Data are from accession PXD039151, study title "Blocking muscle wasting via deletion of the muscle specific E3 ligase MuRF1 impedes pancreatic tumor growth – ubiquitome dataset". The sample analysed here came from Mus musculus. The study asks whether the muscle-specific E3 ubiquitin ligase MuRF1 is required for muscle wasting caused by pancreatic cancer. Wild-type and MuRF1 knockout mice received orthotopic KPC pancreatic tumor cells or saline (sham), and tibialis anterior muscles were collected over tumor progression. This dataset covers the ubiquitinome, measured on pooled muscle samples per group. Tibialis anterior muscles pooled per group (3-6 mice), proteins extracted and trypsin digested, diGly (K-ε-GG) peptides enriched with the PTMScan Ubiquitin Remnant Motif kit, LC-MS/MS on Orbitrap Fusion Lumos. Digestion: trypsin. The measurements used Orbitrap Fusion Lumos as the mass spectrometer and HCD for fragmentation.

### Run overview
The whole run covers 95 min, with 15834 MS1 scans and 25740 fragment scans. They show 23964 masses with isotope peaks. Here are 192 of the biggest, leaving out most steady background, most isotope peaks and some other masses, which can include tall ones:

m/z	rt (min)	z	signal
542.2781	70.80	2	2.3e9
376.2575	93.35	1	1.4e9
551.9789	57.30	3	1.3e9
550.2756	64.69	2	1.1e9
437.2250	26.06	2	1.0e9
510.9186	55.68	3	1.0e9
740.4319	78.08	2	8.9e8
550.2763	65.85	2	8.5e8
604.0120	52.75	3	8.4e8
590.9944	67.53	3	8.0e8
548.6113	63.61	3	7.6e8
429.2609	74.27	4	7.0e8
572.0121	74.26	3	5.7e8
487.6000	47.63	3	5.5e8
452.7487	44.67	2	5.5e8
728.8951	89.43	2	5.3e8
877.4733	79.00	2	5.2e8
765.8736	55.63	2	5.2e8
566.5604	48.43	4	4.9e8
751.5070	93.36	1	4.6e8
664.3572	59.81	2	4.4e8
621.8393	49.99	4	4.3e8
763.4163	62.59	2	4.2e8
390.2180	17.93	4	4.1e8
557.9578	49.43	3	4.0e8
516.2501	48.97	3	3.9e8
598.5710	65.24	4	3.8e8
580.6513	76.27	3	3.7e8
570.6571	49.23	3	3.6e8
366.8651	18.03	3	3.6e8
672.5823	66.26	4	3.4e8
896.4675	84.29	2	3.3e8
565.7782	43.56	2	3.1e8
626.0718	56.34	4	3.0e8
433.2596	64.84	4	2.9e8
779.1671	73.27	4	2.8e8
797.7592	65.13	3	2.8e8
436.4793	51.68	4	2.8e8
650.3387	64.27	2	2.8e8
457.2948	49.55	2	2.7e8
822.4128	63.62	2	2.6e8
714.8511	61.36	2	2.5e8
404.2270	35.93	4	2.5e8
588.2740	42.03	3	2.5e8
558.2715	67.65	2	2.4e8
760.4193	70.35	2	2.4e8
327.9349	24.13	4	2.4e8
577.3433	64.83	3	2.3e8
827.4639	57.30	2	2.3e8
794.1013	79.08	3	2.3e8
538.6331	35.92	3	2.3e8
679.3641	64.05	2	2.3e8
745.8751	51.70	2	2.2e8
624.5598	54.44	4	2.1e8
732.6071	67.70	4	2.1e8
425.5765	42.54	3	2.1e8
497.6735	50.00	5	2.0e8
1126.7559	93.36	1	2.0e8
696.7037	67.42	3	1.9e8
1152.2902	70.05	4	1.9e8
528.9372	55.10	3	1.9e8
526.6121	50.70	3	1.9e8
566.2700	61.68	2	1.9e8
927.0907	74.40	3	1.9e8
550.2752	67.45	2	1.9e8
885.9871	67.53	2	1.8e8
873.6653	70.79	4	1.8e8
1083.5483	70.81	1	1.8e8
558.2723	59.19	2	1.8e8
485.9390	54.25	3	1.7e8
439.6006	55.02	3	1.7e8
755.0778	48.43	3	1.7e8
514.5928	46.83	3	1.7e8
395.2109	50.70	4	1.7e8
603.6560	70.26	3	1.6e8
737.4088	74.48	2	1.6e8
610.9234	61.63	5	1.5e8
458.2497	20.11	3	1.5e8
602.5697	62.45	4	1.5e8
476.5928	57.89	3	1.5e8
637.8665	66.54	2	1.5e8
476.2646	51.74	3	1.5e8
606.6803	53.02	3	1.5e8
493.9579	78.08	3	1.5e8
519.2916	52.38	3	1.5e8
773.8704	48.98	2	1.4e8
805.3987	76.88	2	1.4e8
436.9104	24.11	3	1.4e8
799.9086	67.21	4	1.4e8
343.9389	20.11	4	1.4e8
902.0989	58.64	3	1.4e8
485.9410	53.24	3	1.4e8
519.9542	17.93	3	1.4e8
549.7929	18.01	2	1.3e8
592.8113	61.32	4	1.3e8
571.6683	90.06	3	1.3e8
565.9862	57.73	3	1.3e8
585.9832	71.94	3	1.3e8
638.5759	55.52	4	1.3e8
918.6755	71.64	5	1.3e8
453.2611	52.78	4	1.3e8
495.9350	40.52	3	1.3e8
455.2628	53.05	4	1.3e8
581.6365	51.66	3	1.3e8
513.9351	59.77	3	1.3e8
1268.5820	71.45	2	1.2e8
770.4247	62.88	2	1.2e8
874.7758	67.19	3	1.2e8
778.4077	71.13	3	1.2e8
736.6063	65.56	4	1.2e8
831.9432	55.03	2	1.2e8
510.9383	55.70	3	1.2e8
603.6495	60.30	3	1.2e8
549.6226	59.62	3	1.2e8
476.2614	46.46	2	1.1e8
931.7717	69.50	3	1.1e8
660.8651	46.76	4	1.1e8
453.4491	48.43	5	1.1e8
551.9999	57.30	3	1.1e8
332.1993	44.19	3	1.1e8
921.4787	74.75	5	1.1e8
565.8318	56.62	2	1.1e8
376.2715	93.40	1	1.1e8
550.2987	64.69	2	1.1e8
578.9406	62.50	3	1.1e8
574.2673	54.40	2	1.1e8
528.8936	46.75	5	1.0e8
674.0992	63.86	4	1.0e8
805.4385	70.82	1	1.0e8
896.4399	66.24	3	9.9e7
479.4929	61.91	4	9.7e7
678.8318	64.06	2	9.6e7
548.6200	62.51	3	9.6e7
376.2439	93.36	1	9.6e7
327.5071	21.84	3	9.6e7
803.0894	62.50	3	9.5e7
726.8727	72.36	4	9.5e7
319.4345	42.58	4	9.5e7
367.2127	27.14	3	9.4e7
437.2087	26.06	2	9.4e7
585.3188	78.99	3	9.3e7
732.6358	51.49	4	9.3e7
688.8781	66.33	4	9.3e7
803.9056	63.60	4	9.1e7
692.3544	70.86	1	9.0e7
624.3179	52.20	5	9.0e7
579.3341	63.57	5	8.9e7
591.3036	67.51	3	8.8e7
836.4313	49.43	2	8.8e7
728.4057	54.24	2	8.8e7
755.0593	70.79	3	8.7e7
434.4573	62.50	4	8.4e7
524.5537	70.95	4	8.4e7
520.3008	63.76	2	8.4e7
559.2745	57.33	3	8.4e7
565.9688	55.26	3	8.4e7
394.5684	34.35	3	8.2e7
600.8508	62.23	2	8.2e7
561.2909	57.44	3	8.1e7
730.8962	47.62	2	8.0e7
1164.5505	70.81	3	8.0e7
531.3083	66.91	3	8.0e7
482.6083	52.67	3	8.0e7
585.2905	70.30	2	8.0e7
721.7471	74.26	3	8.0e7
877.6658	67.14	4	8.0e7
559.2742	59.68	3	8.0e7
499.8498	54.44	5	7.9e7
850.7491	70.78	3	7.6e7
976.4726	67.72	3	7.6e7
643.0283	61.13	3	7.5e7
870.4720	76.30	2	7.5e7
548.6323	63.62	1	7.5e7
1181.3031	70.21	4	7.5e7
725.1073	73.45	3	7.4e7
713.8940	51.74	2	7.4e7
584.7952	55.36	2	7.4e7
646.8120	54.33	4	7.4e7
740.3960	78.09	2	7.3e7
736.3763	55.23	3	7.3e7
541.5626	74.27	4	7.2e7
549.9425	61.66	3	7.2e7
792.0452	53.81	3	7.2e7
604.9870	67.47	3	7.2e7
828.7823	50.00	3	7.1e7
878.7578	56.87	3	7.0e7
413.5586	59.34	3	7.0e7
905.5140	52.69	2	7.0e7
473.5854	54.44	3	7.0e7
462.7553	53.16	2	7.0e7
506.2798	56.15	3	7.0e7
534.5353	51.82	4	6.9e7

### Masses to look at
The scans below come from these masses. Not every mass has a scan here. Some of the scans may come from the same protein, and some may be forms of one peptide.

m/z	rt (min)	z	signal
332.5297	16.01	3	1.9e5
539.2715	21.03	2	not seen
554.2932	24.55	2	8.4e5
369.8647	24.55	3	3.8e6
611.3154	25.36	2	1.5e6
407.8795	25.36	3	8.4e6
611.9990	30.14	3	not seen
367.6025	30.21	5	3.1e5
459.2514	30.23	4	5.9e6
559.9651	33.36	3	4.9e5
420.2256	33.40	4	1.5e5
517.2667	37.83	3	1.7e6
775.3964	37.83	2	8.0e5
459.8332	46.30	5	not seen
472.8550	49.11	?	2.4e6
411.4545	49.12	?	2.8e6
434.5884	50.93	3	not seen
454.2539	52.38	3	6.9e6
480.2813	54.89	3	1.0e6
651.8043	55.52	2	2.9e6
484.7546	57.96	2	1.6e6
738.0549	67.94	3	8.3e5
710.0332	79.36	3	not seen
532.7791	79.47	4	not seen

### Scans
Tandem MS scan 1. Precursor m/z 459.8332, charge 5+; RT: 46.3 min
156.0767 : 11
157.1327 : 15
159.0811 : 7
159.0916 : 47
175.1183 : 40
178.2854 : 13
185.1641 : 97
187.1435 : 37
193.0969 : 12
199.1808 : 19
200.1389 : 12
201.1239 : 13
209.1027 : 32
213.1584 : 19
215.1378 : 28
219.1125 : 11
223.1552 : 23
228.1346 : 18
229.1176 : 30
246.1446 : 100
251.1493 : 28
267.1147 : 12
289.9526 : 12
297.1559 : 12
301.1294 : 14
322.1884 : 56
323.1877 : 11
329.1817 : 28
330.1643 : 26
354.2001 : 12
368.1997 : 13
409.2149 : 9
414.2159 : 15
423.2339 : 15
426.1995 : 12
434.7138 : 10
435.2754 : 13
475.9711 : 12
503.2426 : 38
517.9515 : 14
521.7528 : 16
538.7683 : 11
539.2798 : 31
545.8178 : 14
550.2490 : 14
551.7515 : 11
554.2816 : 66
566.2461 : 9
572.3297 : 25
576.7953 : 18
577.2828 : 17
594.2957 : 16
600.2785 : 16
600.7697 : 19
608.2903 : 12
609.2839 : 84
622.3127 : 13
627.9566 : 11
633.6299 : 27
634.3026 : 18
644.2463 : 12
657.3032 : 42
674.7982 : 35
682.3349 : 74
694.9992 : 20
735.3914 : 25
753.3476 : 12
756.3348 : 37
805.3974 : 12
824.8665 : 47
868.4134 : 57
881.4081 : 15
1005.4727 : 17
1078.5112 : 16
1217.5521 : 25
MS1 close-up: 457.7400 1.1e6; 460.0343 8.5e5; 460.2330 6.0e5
Labelled peaks:
a2+	185.1641
y10++	609.2839
y6+	682.3349
y5+	554.2816
y7+	868.4134
internal-LAH	322.1884
W immonium	159.0916
y13++	824.8665
y16+++	657.3032
y1+	175.1183
y8++	503.2426
y12++	756.3348
y11++	674.7982
internal-AH	209.1027
internal-HI	251.1493
y15+++	633.6299
y10+	1217.5521
internal-HI-CO	223.1552
y17+++	694.9992
b2+	213.1584
y10-NH3++	600.7697
y8+	1005.4727
y10-H2O++	600.2785
y14++	881.4081
internal-IHY	414.2159
y13+++	550.2490
internal-HY	301.1294
internal-ILAH	435.2754
y7-NH3++	426.1995
y9-H2O++	551.7515
y7++	434.7138
ID: VILAHIHYMPDHWQGNAHR [confident, 99%]
Source protein: Autophagy-related protein 9A (Atg9a, Q68FE2)

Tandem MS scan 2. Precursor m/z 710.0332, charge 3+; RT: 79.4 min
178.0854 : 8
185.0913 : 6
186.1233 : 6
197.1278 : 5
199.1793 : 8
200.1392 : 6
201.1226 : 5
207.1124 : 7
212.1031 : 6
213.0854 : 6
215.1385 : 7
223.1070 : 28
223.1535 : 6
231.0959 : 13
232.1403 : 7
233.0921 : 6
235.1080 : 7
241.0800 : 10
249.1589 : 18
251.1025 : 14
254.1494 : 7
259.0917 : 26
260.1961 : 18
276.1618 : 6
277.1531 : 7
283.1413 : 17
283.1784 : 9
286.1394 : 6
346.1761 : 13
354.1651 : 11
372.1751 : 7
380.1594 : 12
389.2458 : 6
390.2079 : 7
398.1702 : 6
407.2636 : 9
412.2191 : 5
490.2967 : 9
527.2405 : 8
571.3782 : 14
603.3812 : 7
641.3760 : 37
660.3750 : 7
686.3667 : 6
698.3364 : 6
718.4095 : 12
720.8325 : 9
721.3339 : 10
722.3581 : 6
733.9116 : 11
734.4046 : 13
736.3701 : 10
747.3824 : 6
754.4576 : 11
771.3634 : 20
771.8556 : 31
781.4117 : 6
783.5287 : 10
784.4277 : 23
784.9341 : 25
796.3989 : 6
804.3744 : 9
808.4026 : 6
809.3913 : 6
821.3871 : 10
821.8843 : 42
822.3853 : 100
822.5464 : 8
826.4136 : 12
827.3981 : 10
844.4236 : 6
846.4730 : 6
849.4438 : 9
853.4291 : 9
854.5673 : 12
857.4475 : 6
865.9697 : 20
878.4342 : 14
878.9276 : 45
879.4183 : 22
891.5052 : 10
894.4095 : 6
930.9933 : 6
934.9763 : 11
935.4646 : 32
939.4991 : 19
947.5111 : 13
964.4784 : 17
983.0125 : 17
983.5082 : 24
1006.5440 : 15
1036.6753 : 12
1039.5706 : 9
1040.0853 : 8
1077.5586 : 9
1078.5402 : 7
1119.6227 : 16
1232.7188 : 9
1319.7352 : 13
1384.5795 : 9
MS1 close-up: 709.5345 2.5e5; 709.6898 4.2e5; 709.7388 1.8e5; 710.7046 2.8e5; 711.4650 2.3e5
Labelled peaks:
y5+	641.3760
a2+	223.1070
y13++ isotope	784.9341
y16++ isotope	983.5082
y13++	784.4277
y14++	865.9697
y15++	939.4991
y2+	260.1961
y16++	983.0125
y9+	1119.6227
y8+	1006.5440
b2+	251.1025
y11+	1319.7352
b3-H2O+	380.1594
y12++	733.9116
y6+	754.4576
y10+	1232.7188
y3+	407.2636
y11++	660.3750
b3+	398.1702
b2-H2O+	233.0921
y14-NH3++	857.4475
y15-NH3++	930.9933
ID: YSFYTFSLLDHLPHFIK [confident, 99%]
Source protein: Very-long-chain (3R)-3-hydroxyacyl-CoA dehydratase 1 (Hacd1, Q9QY80)

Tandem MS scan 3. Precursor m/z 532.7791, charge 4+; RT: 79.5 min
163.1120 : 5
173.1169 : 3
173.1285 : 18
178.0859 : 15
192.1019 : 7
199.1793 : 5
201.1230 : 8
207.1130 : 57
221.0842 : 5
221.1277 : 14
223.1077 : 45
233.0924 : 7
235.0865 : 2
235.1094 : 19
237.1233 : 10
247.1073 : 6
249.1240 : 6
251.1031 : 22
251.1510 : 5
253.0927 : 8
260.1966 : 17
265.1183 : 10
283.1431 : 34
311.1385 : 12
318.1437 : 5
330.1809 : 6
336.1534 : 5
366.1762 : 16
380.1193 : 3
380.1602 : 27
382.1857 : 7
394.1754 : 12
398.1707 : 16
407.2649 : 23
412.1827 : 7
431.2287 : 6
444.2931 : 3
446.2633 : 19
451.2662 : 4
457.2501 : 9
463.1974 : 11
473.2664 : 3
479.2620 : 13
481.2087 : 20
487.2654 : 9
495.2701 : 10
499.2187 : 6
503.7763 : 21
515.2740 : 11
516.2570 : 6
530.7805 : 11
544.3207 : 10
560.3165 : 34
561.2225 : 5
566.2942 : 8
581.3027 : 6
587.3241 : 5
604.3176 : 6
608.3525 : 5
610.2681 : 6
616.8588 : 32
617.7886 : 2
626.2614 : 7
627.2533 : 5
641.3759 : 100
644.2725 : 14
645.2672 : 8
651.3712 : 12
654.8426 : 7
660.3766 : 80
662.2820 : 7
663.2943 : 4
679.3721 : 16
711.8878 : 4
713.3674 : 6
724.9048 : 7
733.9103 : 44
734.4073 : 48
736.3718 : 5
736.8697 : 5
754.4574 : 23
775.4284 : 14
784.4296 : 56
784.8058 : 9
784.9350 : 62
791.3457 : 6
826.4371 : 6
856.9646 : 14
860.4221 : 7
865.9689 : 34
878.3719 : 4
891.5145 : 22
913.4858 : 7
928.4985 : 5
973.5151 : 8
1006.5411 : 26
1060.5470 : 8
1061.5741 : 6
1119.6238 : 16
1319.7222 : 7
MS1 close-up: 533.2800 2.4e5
The same neutral mass as scan 2, in a different charge state and at about the same time. Shared peaks include that scan's y5+, y6+, y8+, y9+, y11++, y12++, y13++ and y14++.
Labelled peaks:
y5+	641.3759
y11++	660.3766
y13++ isotope	784.9350
internal-SF-CO	207.1130
y13++	784.4296
y12++ isotope	734.4073
a2+	223.1077
y12++	733.9103
internal-FY-CO	283.1431
y14++	865.9689
y9++	560.3165
y10++	616.8588
b3-H2O+	380.1602
y8+	1006.5411
y3+	407.2649
y6+	754.4574
y7+	891.5145
b2+	251.1031
y8++	503.7763
internal-SF	235.1094
y7++	446.2633
internal-SL-CO	173.1285
y2+	260.1966
internal-LDH	366.1762
y9+	1119.6238
b3+	398.1707
y13-H2O++	775.4284
b5-H2O+	644.2725
y14-H2O++	856.9646
internal-TF-CO	221.1277
internal-LLDH	479.2620
internal-FYT-H2O	394.1754
internal-FY	311.1385
y11-H2O++	651.3712
y8-NH3++	495.2701
internal-YT-CO	237.1233
internal-YT	265.1183
y4+	544.3207
internal-DH	253.0927
internal-SL	201.1230
internal-PHF	382.1857
b5+	662.2820
b2-H2O+	233.0924
y12-H2O++	724.9048
internal-FYT	412.1827
internal-SFYT	499.2187
internal-TF	249.1240
b6-H2O+	791.3457
internal-YT-H2O	247.1073
internal-TFS-H2O	318.1437
internal-HL	251.1510
internal-TFS	336.1534
y10-NH3++	608.3525
b7-H2O+	878.3719
ID: YSFYTFSLLDHLPHFIK [confident, 99%]
Source protein: Very-long-chain (3R)-3-hydroxyacyl-CoA dehydratase 1 (Hacd1, Q9QY80)

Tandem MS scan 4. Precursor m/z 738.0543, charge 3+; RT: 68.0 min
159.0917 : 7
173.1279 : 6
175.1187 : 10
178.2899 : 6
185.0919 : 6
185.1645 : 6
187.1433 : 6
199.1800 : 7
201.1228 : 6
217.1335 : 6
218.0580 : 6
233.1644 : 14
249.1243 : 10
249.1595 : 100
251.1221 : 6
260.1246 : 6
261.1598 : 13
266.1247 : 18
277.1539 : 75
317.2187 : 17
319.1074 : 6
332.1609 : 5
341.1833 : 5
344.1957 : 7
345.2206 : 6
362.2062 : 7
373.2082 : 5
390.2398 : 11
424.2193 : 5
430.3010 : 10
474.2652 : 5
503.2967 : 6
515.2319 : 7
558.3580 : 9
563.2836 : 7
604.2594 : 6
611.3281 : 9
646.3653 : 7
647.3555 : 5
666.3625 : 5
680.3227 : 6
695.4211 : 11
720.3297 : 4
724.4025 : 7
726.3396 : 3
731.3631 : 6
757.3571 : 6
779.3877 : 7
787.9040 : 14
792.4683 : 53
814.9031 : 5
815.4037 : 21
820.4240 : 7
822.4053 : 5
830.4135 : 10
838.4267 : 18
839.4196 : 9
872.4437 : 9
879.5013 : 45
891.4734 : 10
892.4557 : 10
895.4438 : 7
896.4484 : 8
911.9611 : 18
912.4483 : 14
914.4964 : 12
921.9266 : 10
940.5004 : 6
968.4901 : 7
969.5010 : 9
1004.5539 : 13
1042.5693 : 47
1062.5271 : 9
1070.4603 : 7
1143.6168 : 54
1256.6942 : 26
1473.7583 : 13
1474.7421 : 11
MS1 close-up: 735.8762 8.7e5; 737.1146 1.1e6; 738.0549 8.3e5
Labelled peaks:
a2+	249.1595
b2+	277.1539
y10+	1143.6168
y7+	792.4683
y9+	1042.5693
y8+	879.5013
y11+	1256.6942
y16++	911.9611
internal-HQ	266.1247
y15++	838.4267
y3+	317.2187
internal-IF-CO	233.1644
y14++	787.9040
y13+	1473.7583
internal-IF	261.1598
y6+	695.4211
b3+	390.2398
y4+	430.3010
internal-FT	249.1243
y5+	558.3580
y14-NH3++	779.3877
y17++	968.4901
internal-IFT-H2O	344.1957
internal-PHQIGI	646.3653
internal-IFT	362.2062
internal-SP	185.0919
internal-GC[Carbamidomethyl]	218.0580
internal-TTG	260.1246
internal-TGC[Carbamidomethyl]	319.1074
ID: YLIFTTGC[Carbamidomethyl]LTYSPHQIGIK [confident, 99%]
Source protein: F-box/WD repeat-containing protein 5 (Fbxw5, Q9QXW2)

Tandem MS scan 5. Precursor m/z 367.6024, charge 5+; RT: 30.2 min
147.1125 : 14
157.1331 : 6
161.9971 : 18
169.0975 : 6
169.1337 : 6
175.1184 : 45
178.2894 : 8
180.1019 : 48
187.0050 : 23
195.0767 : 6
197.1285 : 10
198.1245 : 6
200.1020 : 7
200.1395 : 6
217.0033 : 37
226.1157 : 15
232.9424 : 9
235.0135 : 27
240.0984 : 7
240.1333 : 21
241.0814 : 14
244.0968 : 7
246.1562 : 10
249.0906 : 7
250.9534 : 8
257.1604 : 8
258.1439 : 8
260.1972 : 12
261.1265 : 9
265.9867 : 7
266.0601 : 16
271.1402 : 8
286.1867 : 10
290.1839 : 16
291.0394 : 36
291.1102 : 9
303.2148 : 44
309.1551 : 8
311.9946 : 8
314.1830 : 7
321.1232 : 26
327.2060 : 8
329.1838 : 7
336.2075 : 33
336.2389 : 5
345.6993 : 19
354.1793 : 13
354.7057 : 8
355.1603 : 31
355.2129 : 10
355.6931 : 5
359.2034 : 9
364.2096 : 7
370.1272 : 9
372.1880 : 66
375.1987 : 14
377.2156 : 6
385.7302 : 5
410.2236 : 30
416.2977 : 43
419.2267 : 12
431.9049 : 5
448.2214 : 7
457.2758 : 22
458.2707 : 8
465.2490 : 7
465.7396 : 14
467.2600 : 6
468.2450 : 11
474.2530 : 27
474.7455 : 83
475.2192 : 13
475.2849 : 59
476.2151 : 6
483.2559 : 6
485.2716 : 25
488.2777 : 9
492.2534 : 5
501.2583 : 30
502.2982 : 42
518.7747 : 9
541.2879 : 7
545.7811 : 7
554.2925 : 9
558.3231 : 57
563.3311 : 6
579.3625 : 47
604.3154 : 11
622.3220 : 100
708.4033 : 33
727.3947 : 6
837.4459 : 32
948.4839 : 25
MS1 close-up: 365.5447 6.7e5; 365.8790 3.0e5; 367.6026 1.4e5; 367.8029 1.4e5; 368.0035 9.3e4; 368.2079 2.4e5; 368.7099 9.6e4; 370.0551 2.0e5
Labelled peaks:
y7-NH3++	474.7455
b3+	372.1880
y4+	579.3625
y1+	175.1184
y2+	303.2148
y3+	416.2977
y5+	708.4033
y6+	837.4459
b3-NH3+	355.1603
y6-H2O++	410.2236
y7-H2O++	474.2530
b4+	485.2716
y7-NH3+	948.4839
a4+	457.2758
b2-H2O+	240.1333
y5-H2O++	345.6993
y4++	290.1839
b3-H2O+	354.1793
y6++	419.2267
b4-NH3+	468.2450
y2-NH3+	286.1867
y8++	518.7747
y9++	554.2925
b2+	258.1439
internal-AAQ	271.1402
y5++	354.7057
b5++	364.2096
internal-AQ	200.1020
internal-K[GG]A	314.1830
y9-NH3++	545.7811
y3-NH3++	200.1395
y7++	483.2559
b4-H2O+	467.2600
b5-NH3++	355.6931
ID: KENLK[GG]AAQEEYIKR [confident, 99%]
Source protein: Fructose-bisphosphate aldolase A (Aldoa, P05064)

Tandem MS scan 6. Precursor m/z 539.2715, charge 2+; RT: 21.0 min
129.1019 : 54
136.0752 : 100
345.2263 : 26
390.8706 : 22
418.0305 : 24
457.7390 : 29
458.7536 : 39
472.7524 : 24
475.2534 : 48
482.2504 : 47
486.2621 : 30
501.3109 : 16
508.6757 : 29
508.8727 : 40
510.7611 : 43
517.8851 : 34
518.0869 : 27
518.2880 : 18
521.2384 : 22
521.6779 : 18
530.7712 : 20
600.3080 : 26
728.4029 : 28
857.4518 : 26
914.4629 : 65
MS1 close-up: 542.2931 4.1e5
Labelled peaks:
Y immonium	136.0752
y7+	914.4629
y4+	486.2621
y7++	457.7390
y5+	728.4029
y6+	857.4518
b7++	472.7524
ID: YGEK[GG]RPVD [probable, 85%]; alternatively something else [unlikely, 15%]
Source protein: Ubiquitin-conjugating enzyme E2 L3 (Ube2l3, P68037)

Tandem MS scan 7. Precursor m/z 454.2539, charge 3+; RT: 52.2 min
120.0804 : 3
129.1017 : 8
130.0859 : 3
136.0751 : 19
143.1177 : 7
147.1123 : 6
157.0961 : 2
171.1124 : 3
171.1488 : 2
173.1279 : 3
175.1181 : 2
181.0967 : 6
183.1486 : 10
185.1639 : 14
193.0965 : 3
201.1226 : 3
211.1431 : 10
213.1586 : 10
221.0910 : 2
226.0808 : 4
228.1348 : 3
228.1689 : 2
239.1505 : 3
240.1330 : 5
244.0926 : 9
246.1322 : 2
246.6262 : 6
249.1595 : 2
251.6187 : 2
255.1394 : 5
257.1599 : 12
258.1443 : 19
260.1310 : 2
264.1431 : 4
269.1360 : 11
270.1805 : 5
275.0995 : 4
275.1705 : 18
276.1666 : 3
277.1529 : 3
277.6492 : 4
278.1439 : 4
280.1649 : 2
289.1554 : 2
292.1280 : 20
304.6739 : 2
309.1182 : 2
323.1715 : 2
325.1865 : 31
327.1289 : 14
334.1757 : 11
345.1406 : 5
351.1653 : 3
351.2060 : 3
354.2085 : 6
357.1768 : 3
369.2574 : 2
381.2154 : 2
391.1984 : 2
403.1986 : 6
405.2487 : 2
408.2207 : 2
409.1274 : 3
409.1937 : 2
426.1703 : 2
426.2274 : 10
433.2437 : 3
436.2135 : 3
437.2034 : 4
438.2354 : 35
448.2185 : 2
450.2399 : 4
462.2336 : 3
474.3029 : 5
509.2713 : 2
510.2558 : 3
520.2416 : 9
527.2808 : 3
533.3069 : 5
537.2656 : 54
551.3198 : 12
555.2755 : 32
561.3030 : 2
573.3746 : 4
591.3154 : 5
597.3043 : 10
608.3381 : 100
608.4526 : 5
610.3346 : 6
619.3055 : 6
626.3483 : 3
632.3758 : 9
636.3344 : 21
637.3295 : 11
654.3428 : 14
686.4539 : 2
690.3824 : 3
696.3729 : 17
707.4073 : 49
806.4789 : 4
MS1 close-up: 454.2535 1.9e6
Labelled peaks: -
ID: no reliable match

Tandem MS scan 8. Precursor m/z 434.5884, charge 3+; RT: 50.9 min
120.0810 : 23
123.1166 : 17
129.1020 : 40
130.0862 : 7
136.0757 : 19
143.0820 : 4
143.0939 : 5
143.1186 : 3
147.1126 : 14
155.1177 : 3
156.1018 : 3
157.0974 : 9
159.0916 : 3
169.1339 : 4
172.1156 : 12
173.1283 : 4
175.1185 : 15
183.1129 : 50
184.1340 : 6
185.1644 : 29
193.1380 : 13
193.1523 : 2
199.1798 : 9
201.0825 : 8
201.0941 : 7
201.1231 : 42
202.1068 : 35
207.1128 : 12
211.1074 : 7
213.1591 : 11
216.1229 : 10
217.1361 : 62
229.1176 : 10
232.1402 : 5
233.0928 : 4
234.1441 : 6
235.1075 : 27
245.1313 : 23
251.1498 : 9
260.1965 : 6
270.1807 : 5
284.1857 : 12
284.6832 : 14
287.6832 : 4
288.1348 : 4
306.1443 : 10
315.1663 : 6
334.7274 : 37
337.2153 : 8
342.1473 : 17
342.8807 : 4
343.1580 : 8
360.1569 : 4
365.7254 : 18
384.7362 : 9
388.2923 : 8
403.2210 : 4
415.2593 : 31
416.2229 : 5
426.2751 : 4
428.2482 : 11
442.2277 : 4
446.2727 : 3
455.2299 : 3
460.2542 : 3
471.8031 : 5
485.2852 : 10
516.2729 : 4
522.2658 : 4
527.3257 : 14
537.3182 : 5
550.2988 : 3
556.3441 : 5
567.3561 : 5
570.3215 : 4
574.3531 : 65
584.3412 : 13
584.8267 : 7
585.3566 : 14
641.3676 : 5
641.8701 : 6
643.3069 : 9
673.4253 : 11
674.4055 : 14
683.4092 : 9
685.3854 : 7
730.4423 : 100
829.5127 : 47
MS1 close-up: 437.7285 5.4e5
Labelled peaks:
y7+	730.4423
y5+	574.3531
y8+	829.5127
a2+	201.1231
y1-H2O+	129.1020
y8++	415.2593
y7++	365.7254
b3-H2O+	342.1473
y1+	147.1126
internal-GEKI	428.2482
y6+	673.4253
b2+	229.1176
y6++	337.2153
y3+	388.2923
internal-GVGE	343.1580
y1-NH3+	130.0862
b2-H2O+	211.1074
internal-GEK	315.1663
y2+	260.1965
y9++	471.8031
y10++	537.3182
internal-IVG	270.1807
y5-H2O+	556.3441
b3+	360.1569
y5++	287.6832
b4-H2O+	455.2299
ID: EVMIVGVGEKIK [confident, 99%]
Source protein: ATP synthase F(1) complex subunit gamma, mitochondrial (Atp5f1c, Q91VR2)

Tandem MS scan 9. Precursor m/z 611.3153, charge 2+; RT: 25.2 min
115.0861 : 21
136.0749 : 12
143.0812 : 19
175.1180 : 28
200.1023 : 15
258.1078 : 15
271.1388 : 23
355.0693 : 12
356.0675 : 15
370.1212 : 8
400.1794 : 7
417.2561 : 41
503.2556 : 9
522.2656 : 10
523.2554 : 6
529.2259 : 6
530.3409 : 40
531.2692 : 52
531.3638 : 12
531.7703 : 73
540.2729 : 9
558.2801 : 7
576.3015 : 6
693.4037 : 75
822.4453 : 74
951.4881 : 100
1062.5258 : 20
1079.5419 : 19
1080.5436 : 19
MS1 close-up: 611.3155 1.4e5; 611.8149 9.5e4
Labelled peaks:
y6+	951.4881
y4+	693.4037
y5+	822.4453
y7-NH3++	531.7703
y7-H2O++	531.2692
y2+	417.2561
y3+	530.3409
y1+	175.1180
b3+	271.1388
a2+	115.0861
y7-NH3+	1062.5258
b2+	143.0812
y7+ isotope	1080.5436
y7+	1079.5419
internal-QE	258.1078
internal-AQ	200.1023
Y immonium	136.0749
y7++	540.2729
b4+	400.1794
b5+	529.2259
ID: AAQEEYIK[GG]R [confident, 99%]
Source protein: Fructose-bisphosphate aldolase A (Aldoa, P05064)

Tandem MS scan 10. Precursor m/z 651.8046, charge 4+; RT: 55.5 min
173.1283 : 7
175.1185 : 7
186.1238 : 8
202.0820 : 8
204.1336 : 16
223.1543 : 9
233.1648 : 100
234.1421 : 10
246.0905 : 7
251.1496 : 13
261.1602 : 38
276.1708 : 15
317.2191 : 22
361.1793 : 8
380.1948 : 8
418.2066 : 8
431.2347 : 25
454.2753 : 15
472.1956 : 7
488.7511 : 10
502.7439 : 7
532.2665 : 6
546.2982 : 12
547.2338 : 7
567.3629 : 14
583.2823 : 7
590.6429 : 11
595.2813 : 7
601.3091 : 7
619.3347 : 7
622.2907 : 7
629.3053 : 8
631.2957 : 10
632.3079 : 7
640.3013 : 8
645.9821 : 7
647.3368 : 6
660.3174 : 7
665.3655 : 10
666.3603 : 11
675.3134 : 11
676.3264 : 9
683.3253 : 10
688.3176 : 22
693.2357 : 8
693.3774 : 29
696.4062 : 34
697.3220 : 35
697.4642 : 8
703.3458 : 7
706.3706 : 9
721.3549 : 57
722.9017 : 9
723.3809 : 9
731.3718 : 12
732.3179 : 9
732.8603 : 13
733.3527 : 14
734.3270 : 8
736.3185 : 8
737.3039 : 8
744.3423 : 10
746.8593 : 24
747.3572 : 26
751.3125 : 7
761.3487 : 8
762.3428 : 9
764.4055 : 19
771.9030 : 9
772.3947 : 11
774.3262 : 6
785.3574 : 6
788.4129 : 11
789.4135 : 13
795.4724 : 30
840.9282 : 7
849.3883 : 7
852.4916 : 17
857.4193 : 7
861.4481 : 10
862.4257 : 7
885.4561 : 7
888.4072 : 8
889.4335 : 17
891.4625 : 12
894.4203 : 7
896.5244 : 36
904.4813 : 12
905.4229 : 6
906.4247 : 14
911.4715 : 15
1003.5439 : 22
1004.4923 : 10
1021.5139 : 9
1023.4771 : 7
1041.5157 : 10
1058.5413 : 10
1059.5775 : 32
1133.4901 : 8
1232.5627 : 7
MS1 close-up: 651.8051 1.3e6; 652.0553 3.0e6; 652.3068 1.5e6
Labelled peaks: -
ID: not identified

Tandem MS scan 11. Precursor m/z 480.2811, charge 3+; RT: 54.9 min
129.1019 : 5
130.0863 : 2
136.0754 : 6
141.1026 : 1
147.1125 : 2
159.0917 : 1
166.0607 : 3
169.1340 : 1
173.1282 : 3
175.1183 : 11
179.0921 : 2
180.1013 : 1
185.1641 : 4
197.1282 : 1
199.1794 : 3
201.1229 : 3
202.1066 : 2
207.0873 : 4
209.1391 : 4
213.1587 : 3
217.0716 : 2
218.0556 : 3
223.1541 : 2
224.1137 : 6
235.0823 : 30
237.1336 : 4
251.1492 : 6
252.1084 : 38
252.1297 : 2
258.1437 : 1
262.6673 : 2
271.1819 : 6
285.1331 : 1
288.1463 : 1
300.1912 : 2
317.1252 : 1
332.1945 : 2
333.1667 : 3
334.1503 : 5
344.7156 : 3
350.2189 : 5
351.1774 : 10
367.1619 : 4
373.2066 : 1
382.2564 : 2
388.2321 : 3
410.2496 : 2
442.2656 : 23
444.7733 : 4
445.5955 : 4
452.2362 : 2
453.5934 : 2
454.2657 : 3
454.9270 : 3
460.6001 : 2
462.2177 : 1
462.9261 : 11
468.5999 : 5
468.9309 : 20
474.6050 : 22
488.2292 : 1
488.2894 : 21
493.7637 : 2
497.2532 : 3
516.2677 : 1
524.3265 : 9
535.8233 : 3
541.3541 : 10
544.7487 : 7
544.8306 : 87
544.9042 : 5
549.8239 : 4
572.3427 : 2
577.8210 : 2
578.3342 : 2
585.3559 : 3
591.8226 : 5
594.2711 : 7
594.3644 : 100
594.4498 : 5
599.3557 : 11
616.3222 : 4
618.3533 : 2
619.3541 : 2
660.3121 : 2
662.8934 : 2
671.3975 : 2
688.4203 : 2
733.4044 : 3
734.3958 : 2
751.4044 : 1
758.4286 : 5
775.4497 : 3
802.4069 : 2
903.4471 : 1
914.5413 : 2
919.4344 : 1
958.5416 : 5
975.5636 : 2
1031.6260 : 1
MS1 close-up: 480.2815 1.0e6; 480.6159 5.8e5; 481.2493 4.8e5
Labelled peaks:
y10++	594.3644
y9++	544.8306
b2+	252.1084
b2-NH3+	235.0823
y11+++	442.2656
prec-NH3+++	474.6050
y8++	488.2894
y1+	175.1183
b3+	351.1774
y4+	541.3541
y4-NH3+	524.3265
y4++	271.1819
a2+	224.1137
y6-NH3+	758.4286
b3-NH3+	334.1503
y8-NH3+	958.5416
internal-HVL	350.2189
internal-VL-CO	185.1641
y7++	444.7733
internal-HV-CO	209.1391
internal-HV	237.1336
y9-H2O++	535.8233
y6+	775.4497
y10-H2O++	585.3559
y6++	388.2321
internal-LS	201.1229
internal-LS-CO	173.1282
internal-VL	213.1587
b3-H2O+	333.1667
y5++	344.7156
b7-H2O+	733.4044
y5-NH3+	671.3975
y4-NH3++	262.6673
y8+	975.5636
y11++	662.8934
y5+	688.4203
internal-VLS	300.1912
b7+	751.4044
ID: NHVLSLSFPIRR [confident, 99%]
Source protein: Glutamate dehydrogenase 1, mitochondrial (Glud1, P26443)

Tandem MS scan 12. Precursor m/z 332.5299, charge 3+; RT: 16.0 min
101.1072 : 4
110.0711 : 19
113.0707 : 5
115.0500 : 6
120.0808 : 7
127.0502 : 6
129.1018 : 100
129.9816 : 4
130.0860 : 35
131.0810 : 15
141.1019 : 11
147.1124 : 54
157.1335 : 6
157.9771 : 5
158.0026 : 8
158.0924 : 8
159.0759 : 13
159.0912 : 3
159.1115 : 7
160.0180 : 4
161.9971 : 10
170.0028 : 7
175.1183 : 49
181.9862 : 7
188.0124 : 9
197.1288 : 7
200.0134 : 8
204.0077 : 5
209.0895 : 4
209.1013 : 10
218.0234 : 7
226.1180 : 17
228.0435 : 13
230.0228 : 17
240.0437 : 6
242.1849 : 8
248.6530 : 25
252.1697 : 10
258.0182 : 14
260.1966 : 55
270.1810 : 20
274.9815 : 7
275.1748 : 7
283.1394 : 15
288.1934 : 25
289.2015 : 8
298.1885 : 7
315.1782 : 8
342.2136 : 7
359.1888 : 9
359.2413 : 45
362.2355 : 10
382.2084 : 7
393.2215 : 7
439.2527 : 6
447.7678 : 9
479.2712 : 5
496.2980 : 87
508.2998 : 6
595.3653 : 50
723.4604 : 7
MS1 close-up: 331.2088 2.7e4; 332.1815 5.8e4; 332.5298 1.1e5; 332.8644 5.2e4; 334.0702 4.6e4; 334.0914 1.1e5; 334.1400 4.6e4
Labelled peaks:
y4+	496.2980
y5+	595.3653
y1+	175.1183
y3+	359.2413
y4++	248.6530
H immonium	110.0711
a2+	131.0810
b2+	159.0759
y6++	362.2355
y8++	447.7678
y1-NH3+	158.0924
y6+	723.4604
y3-NH3+	342.2136
y5++	298.1885
y8-NH3++	439.2527
y4-NH3+	479.2712
K immonium	101.1072
ID: TGNKVHAIR [confident, 99%]
Source protein: 2,4-dienoyl-CoA reductase [(3E)-enoyl-CoA-producing], mitochondrial (Decr1, Q9CQ62)

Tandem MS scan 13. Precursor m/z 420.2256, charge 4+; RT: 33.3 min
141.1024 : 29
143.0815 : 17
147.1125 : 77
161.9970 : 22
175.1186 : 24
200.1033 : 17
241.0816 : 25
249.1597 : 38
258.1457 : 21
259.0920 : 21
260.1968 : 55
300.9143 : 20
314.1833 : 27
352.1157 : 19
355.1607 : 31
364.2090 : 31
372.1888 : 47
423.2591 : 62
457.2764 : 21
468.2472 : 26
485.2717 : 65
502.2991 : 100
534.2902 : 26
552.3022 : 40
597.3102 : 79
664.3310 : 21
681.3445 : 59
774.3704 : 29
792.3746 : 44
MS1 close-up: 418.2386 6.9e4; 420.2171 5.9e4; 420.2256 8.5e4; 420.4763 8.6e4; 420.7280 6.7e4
Relative to scan 5, this peptide measures about 156.10 Da lighter. Recurring here: scan 5's b2+, b3+, b4+ and b5++. Shifted by that mass: scan 5's y2+ to 147.1125 (y1+ here), y3+ to 260.1968 (y2+ here), y4+ to 423.2591 (y3+ here), y5+ to 552.3022 (y4+ here), y6+ to 681.3445 (y5+ here).
Labelled peaks:
y9++	597.3102
y1+	147.1125
b4+	485.2717
y3+	423.2591
y5+	681.3445
y2+	260.1968
b3+	372.1888
y6-NH3+	792.3746
y4+	552.3022
b3-NH3+	355.1607
b5++	364.2090
internal-K[GG]A	314.1833
b4-NH3+	468.2472
y4-H2O+	534.2902
internal-EE-H2O	241.0816
a4+	457.2764
b2+	258.1457
internal-EE	259.0920
internal-AQ	200.1033
internal-AA	143.0815
ID: KENLK[GG]AAQEEYIK [confident, 99%]
Source protein: Fructose-bisphosphate aldolase A (Aldoa, P05064)

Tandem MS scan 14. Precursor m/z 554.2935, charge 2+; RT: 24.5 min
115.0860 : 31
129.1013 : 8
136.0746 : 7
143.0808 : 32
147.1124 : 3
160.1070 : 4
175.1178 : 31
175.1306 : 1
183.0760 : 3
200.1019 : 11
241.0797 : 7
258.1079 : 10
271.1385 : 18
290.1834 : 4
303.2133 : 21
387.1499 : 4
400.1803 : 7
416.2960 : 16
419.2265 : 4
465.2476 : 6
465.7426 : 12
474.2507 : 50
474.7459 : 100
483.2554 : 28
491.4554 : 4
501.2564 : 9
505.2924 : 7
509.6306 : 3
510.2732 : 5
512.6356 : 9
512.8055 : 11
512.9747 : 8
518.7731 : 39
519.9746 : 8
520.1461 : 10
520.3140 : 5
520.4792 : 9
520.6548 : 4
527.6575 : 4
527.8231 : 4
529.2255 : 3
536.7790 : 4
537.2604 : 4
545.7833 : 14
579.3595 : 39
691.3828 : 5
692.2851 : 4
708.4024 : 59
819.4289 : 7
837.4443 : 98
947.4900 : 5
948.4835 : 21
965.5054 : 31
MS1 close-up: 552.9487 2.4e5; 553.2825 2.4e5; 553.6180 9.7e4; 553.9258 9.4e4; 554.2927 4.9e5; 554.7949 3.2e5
Against scan 9, this peptide measures about 114.04 Da lighter. Shared peaks include scan 9's b2+, b3+, b4+, b5+ and y1+. Shifted by that mass: scan 9's y2+ to 303.2133, y3+ to 416.2960, y4+ to 579.3595, y5+ to 708.4024, y6+ to 837.4443.
Labelled peaks:
y7-NH3++	474.7459
y6+	837.4443
y5+	708.4024
y7-H2O++	474.2507
y8++	518.7731
y4+	579.3595
b2+	143.0808
a2+	115.0860
y1+	175.1178
y7+	965.5054
y7++	483.2554
y7-NH3+	948.4835
y2+	303.2133
b3+	271.1385
y3+	416.2960
prec-NH3++	545.7833
internal-AQ	200.1019
internal-QE	258.1079
b4+	400.1803
y6-H2O+	819.4289
Y immonium	136.0746
y5-NH3+	691.3828
y7-H2O+	947.4900
y4++	290.1834
y6++	419.2265
internal-QEE	387.1499
b6+	692.2851
b5+	529.2255
ID: AAQEEYIKR [confident, 99%]
Source protein: Fructose-bisphosphate aldolase A (Aldoa, P05064)

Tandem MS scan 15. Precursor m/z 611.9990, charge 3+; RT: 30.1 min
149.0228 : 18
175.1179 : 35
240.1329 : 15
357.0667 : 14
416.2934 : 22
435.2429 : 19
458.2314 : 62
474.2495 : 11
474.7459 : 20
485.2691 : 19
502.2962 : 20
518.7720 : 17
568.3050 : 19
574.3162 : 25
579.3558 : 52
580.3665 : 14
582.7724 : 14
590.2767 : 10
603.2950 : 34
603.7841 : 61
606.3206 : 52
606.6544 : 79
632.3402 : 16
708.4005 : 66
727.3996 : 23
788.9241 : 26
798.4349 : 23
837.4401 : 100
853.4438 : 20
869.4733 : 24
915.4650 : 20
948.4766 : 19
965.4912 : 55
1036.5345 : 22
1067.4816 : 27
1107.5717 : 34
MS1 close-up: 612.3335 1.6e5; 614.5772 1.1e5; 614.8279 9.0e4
Same neutral mass as scan 5, at another charge and at about the same time. Recurring here: that scan's b4+, y1+, y3+, y4+, y5+, y6+ and y8++.
Labelled peaks:
y6+	837.4401
prec-NH3+++ isotope	606.6544
y5+	708.4005
y7+	965.4912
prec-NH3+++	606.3206
y4+	579.3558
y1+	175.1179
y9+	1107.5717
y12++	788.9241
b7+	869.4733
b6+	798.4349
b5+	727.3996
y3+	416.2934
y8+	1036.5345
y7-NH3++	474.7459
y13++	853.4438
b4+	485.2691
b7++	435.2429
y7-NH3+	948.4766
y8++	518.7720
b2-H2O+	240.1329
y7-H2O++	474.2495
ID: KENLK[GG]AAQEEYIKR [confident, 99%]
Source protein: Fructose-bisphosphate aldolase A (Aldoa, P05064)

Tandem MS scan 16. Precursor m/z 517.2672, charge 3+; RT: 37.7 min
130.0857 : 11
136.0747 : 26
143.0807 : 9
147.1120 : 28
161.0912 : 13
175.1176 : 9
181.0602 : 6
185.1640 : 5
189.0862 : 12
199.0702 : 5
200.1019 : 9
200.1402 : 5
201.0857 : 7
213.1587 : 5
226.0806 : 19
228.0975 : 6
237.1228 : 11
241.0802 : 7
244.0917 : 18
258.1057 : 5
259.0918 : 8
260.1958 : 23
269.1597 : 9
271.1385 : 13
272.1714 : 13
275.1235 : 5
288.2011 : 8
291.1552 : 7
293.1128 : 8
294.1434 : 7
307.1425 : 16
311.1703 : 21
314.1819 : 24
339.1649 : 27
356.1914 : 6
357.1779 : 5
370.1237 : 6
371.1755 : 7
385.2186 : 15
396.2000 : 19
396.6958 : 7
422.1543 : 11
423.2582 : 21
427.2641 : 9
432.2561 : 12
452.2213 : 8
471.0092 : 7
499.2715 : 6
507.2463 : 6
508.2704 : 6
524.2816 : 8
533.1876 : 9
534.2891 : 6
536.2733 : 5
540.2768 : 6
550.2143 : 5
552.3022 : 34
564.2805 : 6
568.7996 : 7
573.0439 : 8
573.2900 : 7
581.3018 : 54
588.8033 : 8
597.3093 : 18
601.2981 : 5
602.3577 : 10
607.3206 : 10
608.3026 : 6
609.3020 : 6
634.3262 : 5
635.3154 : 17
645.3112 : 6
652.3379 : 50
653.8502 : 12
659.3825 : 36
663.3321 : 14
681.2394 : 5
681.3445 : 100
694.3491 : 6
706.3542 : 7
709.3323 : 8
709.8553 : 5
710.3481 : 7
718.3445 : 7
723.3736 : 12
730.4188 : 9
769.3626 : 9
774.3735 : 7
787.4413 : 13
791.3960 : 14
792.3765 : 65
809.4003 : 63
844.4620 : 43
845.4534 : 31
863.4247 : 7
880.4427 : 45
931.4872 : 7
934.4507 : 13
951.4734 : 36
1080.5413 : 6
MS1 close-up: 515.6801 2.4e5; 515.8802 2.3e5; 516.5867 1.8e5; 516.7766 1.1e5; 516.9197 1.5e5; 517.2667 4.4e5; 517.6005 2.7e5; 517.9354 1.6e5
Relative to scan 13, this peptide measures about 128.09 Da lighter. Shared peaks include that scan's y1+, y2+, y3+, y4+, y5+ and y9++. Moved by the same mass: that scan's b3+ to 244.0917 (b2+ here), b4+ to 357.1779 (b3+ here).
Labelled peaks:
y5+	681.3445
y6-NH3+	792.3765
y6+	809.4003
b4-H2O+	581.3018
b5-H2O+	652.3379
y7+	880.4427
y8+	951.4734
y4+	552.3022
y1+	147.1120
b3-H2O+	339.1649
Y immonium	136.0747
internal-K[GG]A	314.1819
y2+	260.1958
y3+	423.2582
b2-H2O+	226.0806
y6-H2O++	396.2000
b2+	244.0917
y9++	597.3093
internal-K[GG]AA	385.2186
y5-H2O+	663.3321
y6-H2O+	791.3960
y8-NH3+	934.4507
internal-AAQ	271.1385
y10++	653.8502
b6-H2O+	723.3736
internal-EEY	422.1543
y1-NH3+	130.0857
internal-AA	143.0807
internal-LK[GG]A	427.2641
internal-AQ	200.1019
internal-EE	259.0918
internal-EY	293.1128
internal-EE-H2O	241.0802
b4-H2O++	291.1552
y4-H2O+	534.2891
internal-QEEY	550.2143
internal-QE	258.1057
b3+	357.1779
ID: ENLK[GG]AAQEEYIK [confident, 99%]
Source protein: Fructose-bisphosphate aldolase A (Aldoa, P05064)
Apparently also in the isolation window: TSGGAGGLGSLR (2+), giving y1+ 175.1176, b2+ 189.0862, y2+ 288.2011, y4+ 432.2561, y6+ 602.3577, y7+ 659.3825, y8+ 730.4188, y9+ 787.4413, y10+ 844.4620, y11+ 931.4872

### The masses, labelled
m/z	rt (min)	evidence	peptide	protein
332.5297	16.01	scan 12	TGNKVHAIR	Decr1
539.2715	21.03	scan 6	YGEK[GG]RPVD	Ube2l3
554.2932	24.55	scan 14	AAQEEYIKR	Aldoa
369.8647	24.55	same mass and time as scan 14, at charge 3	AAQEEYIKR	Aldoa
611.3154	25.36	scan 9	AAQEEYIK[GG]R	Aldoa
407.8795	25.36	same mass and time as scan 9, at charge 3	AAQEEYIK[GG]R	Aldoa
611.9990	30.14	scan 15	KENLK[GG]AAQEEYIKR	Aldoa
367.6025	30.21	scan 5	KENLK[GG]AAQEEYIKR	Aldoa
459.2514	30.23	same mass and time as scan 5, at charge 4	KENLK[GG]AAQEEYIKR	Aldoa
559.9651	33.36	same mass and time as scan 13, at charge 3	KENLK[GG]AAQEEYIK	Aldoa
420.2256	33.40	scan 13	KENLK[GG]AAQEEYIK	Aldoa
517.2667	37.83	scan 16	ENLK[GG]AAQEEYIK	Aldoa
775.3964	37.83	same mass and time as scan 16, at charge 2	ENLK[GG]AAQEEYIK	Aldoa
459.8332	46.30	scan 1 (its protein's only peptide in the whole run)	VILAHIHYMPDHWQGNAHR	Atg9a (rests on one peptide)
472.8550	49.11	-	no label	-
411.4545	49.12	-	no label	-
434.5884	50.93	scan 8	EVMIVGVGEKIK	Atp5f1c
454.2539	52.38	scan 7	no label	-
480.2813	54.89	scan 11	NHVLSLSFPIRR	Glud1
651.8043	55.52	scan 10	no label	-
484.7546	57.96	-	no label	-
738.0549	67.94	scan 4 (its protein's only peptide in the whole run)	YLIFTTGC[Carbamidomethyl]LTYSPHQIGIK	Fbxw5 (rests on one peptide)
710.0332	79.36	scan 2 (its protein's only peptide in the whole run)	YSFYTFSLLDHLPHFIK	Hacd1 (rests on one peptide)
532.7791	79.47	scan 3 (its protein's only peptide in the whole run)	YSFYTFSLLDHLPHFIK	Hacd1 (rests on one peptide)

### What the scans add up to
- Scans 5, 9, 13, 14, 15 and 16: 4 peptides of Fructose-bisphosphate aldolase A (Aldoa, P05064). These scans cover residues 318-331 of its 364 residues.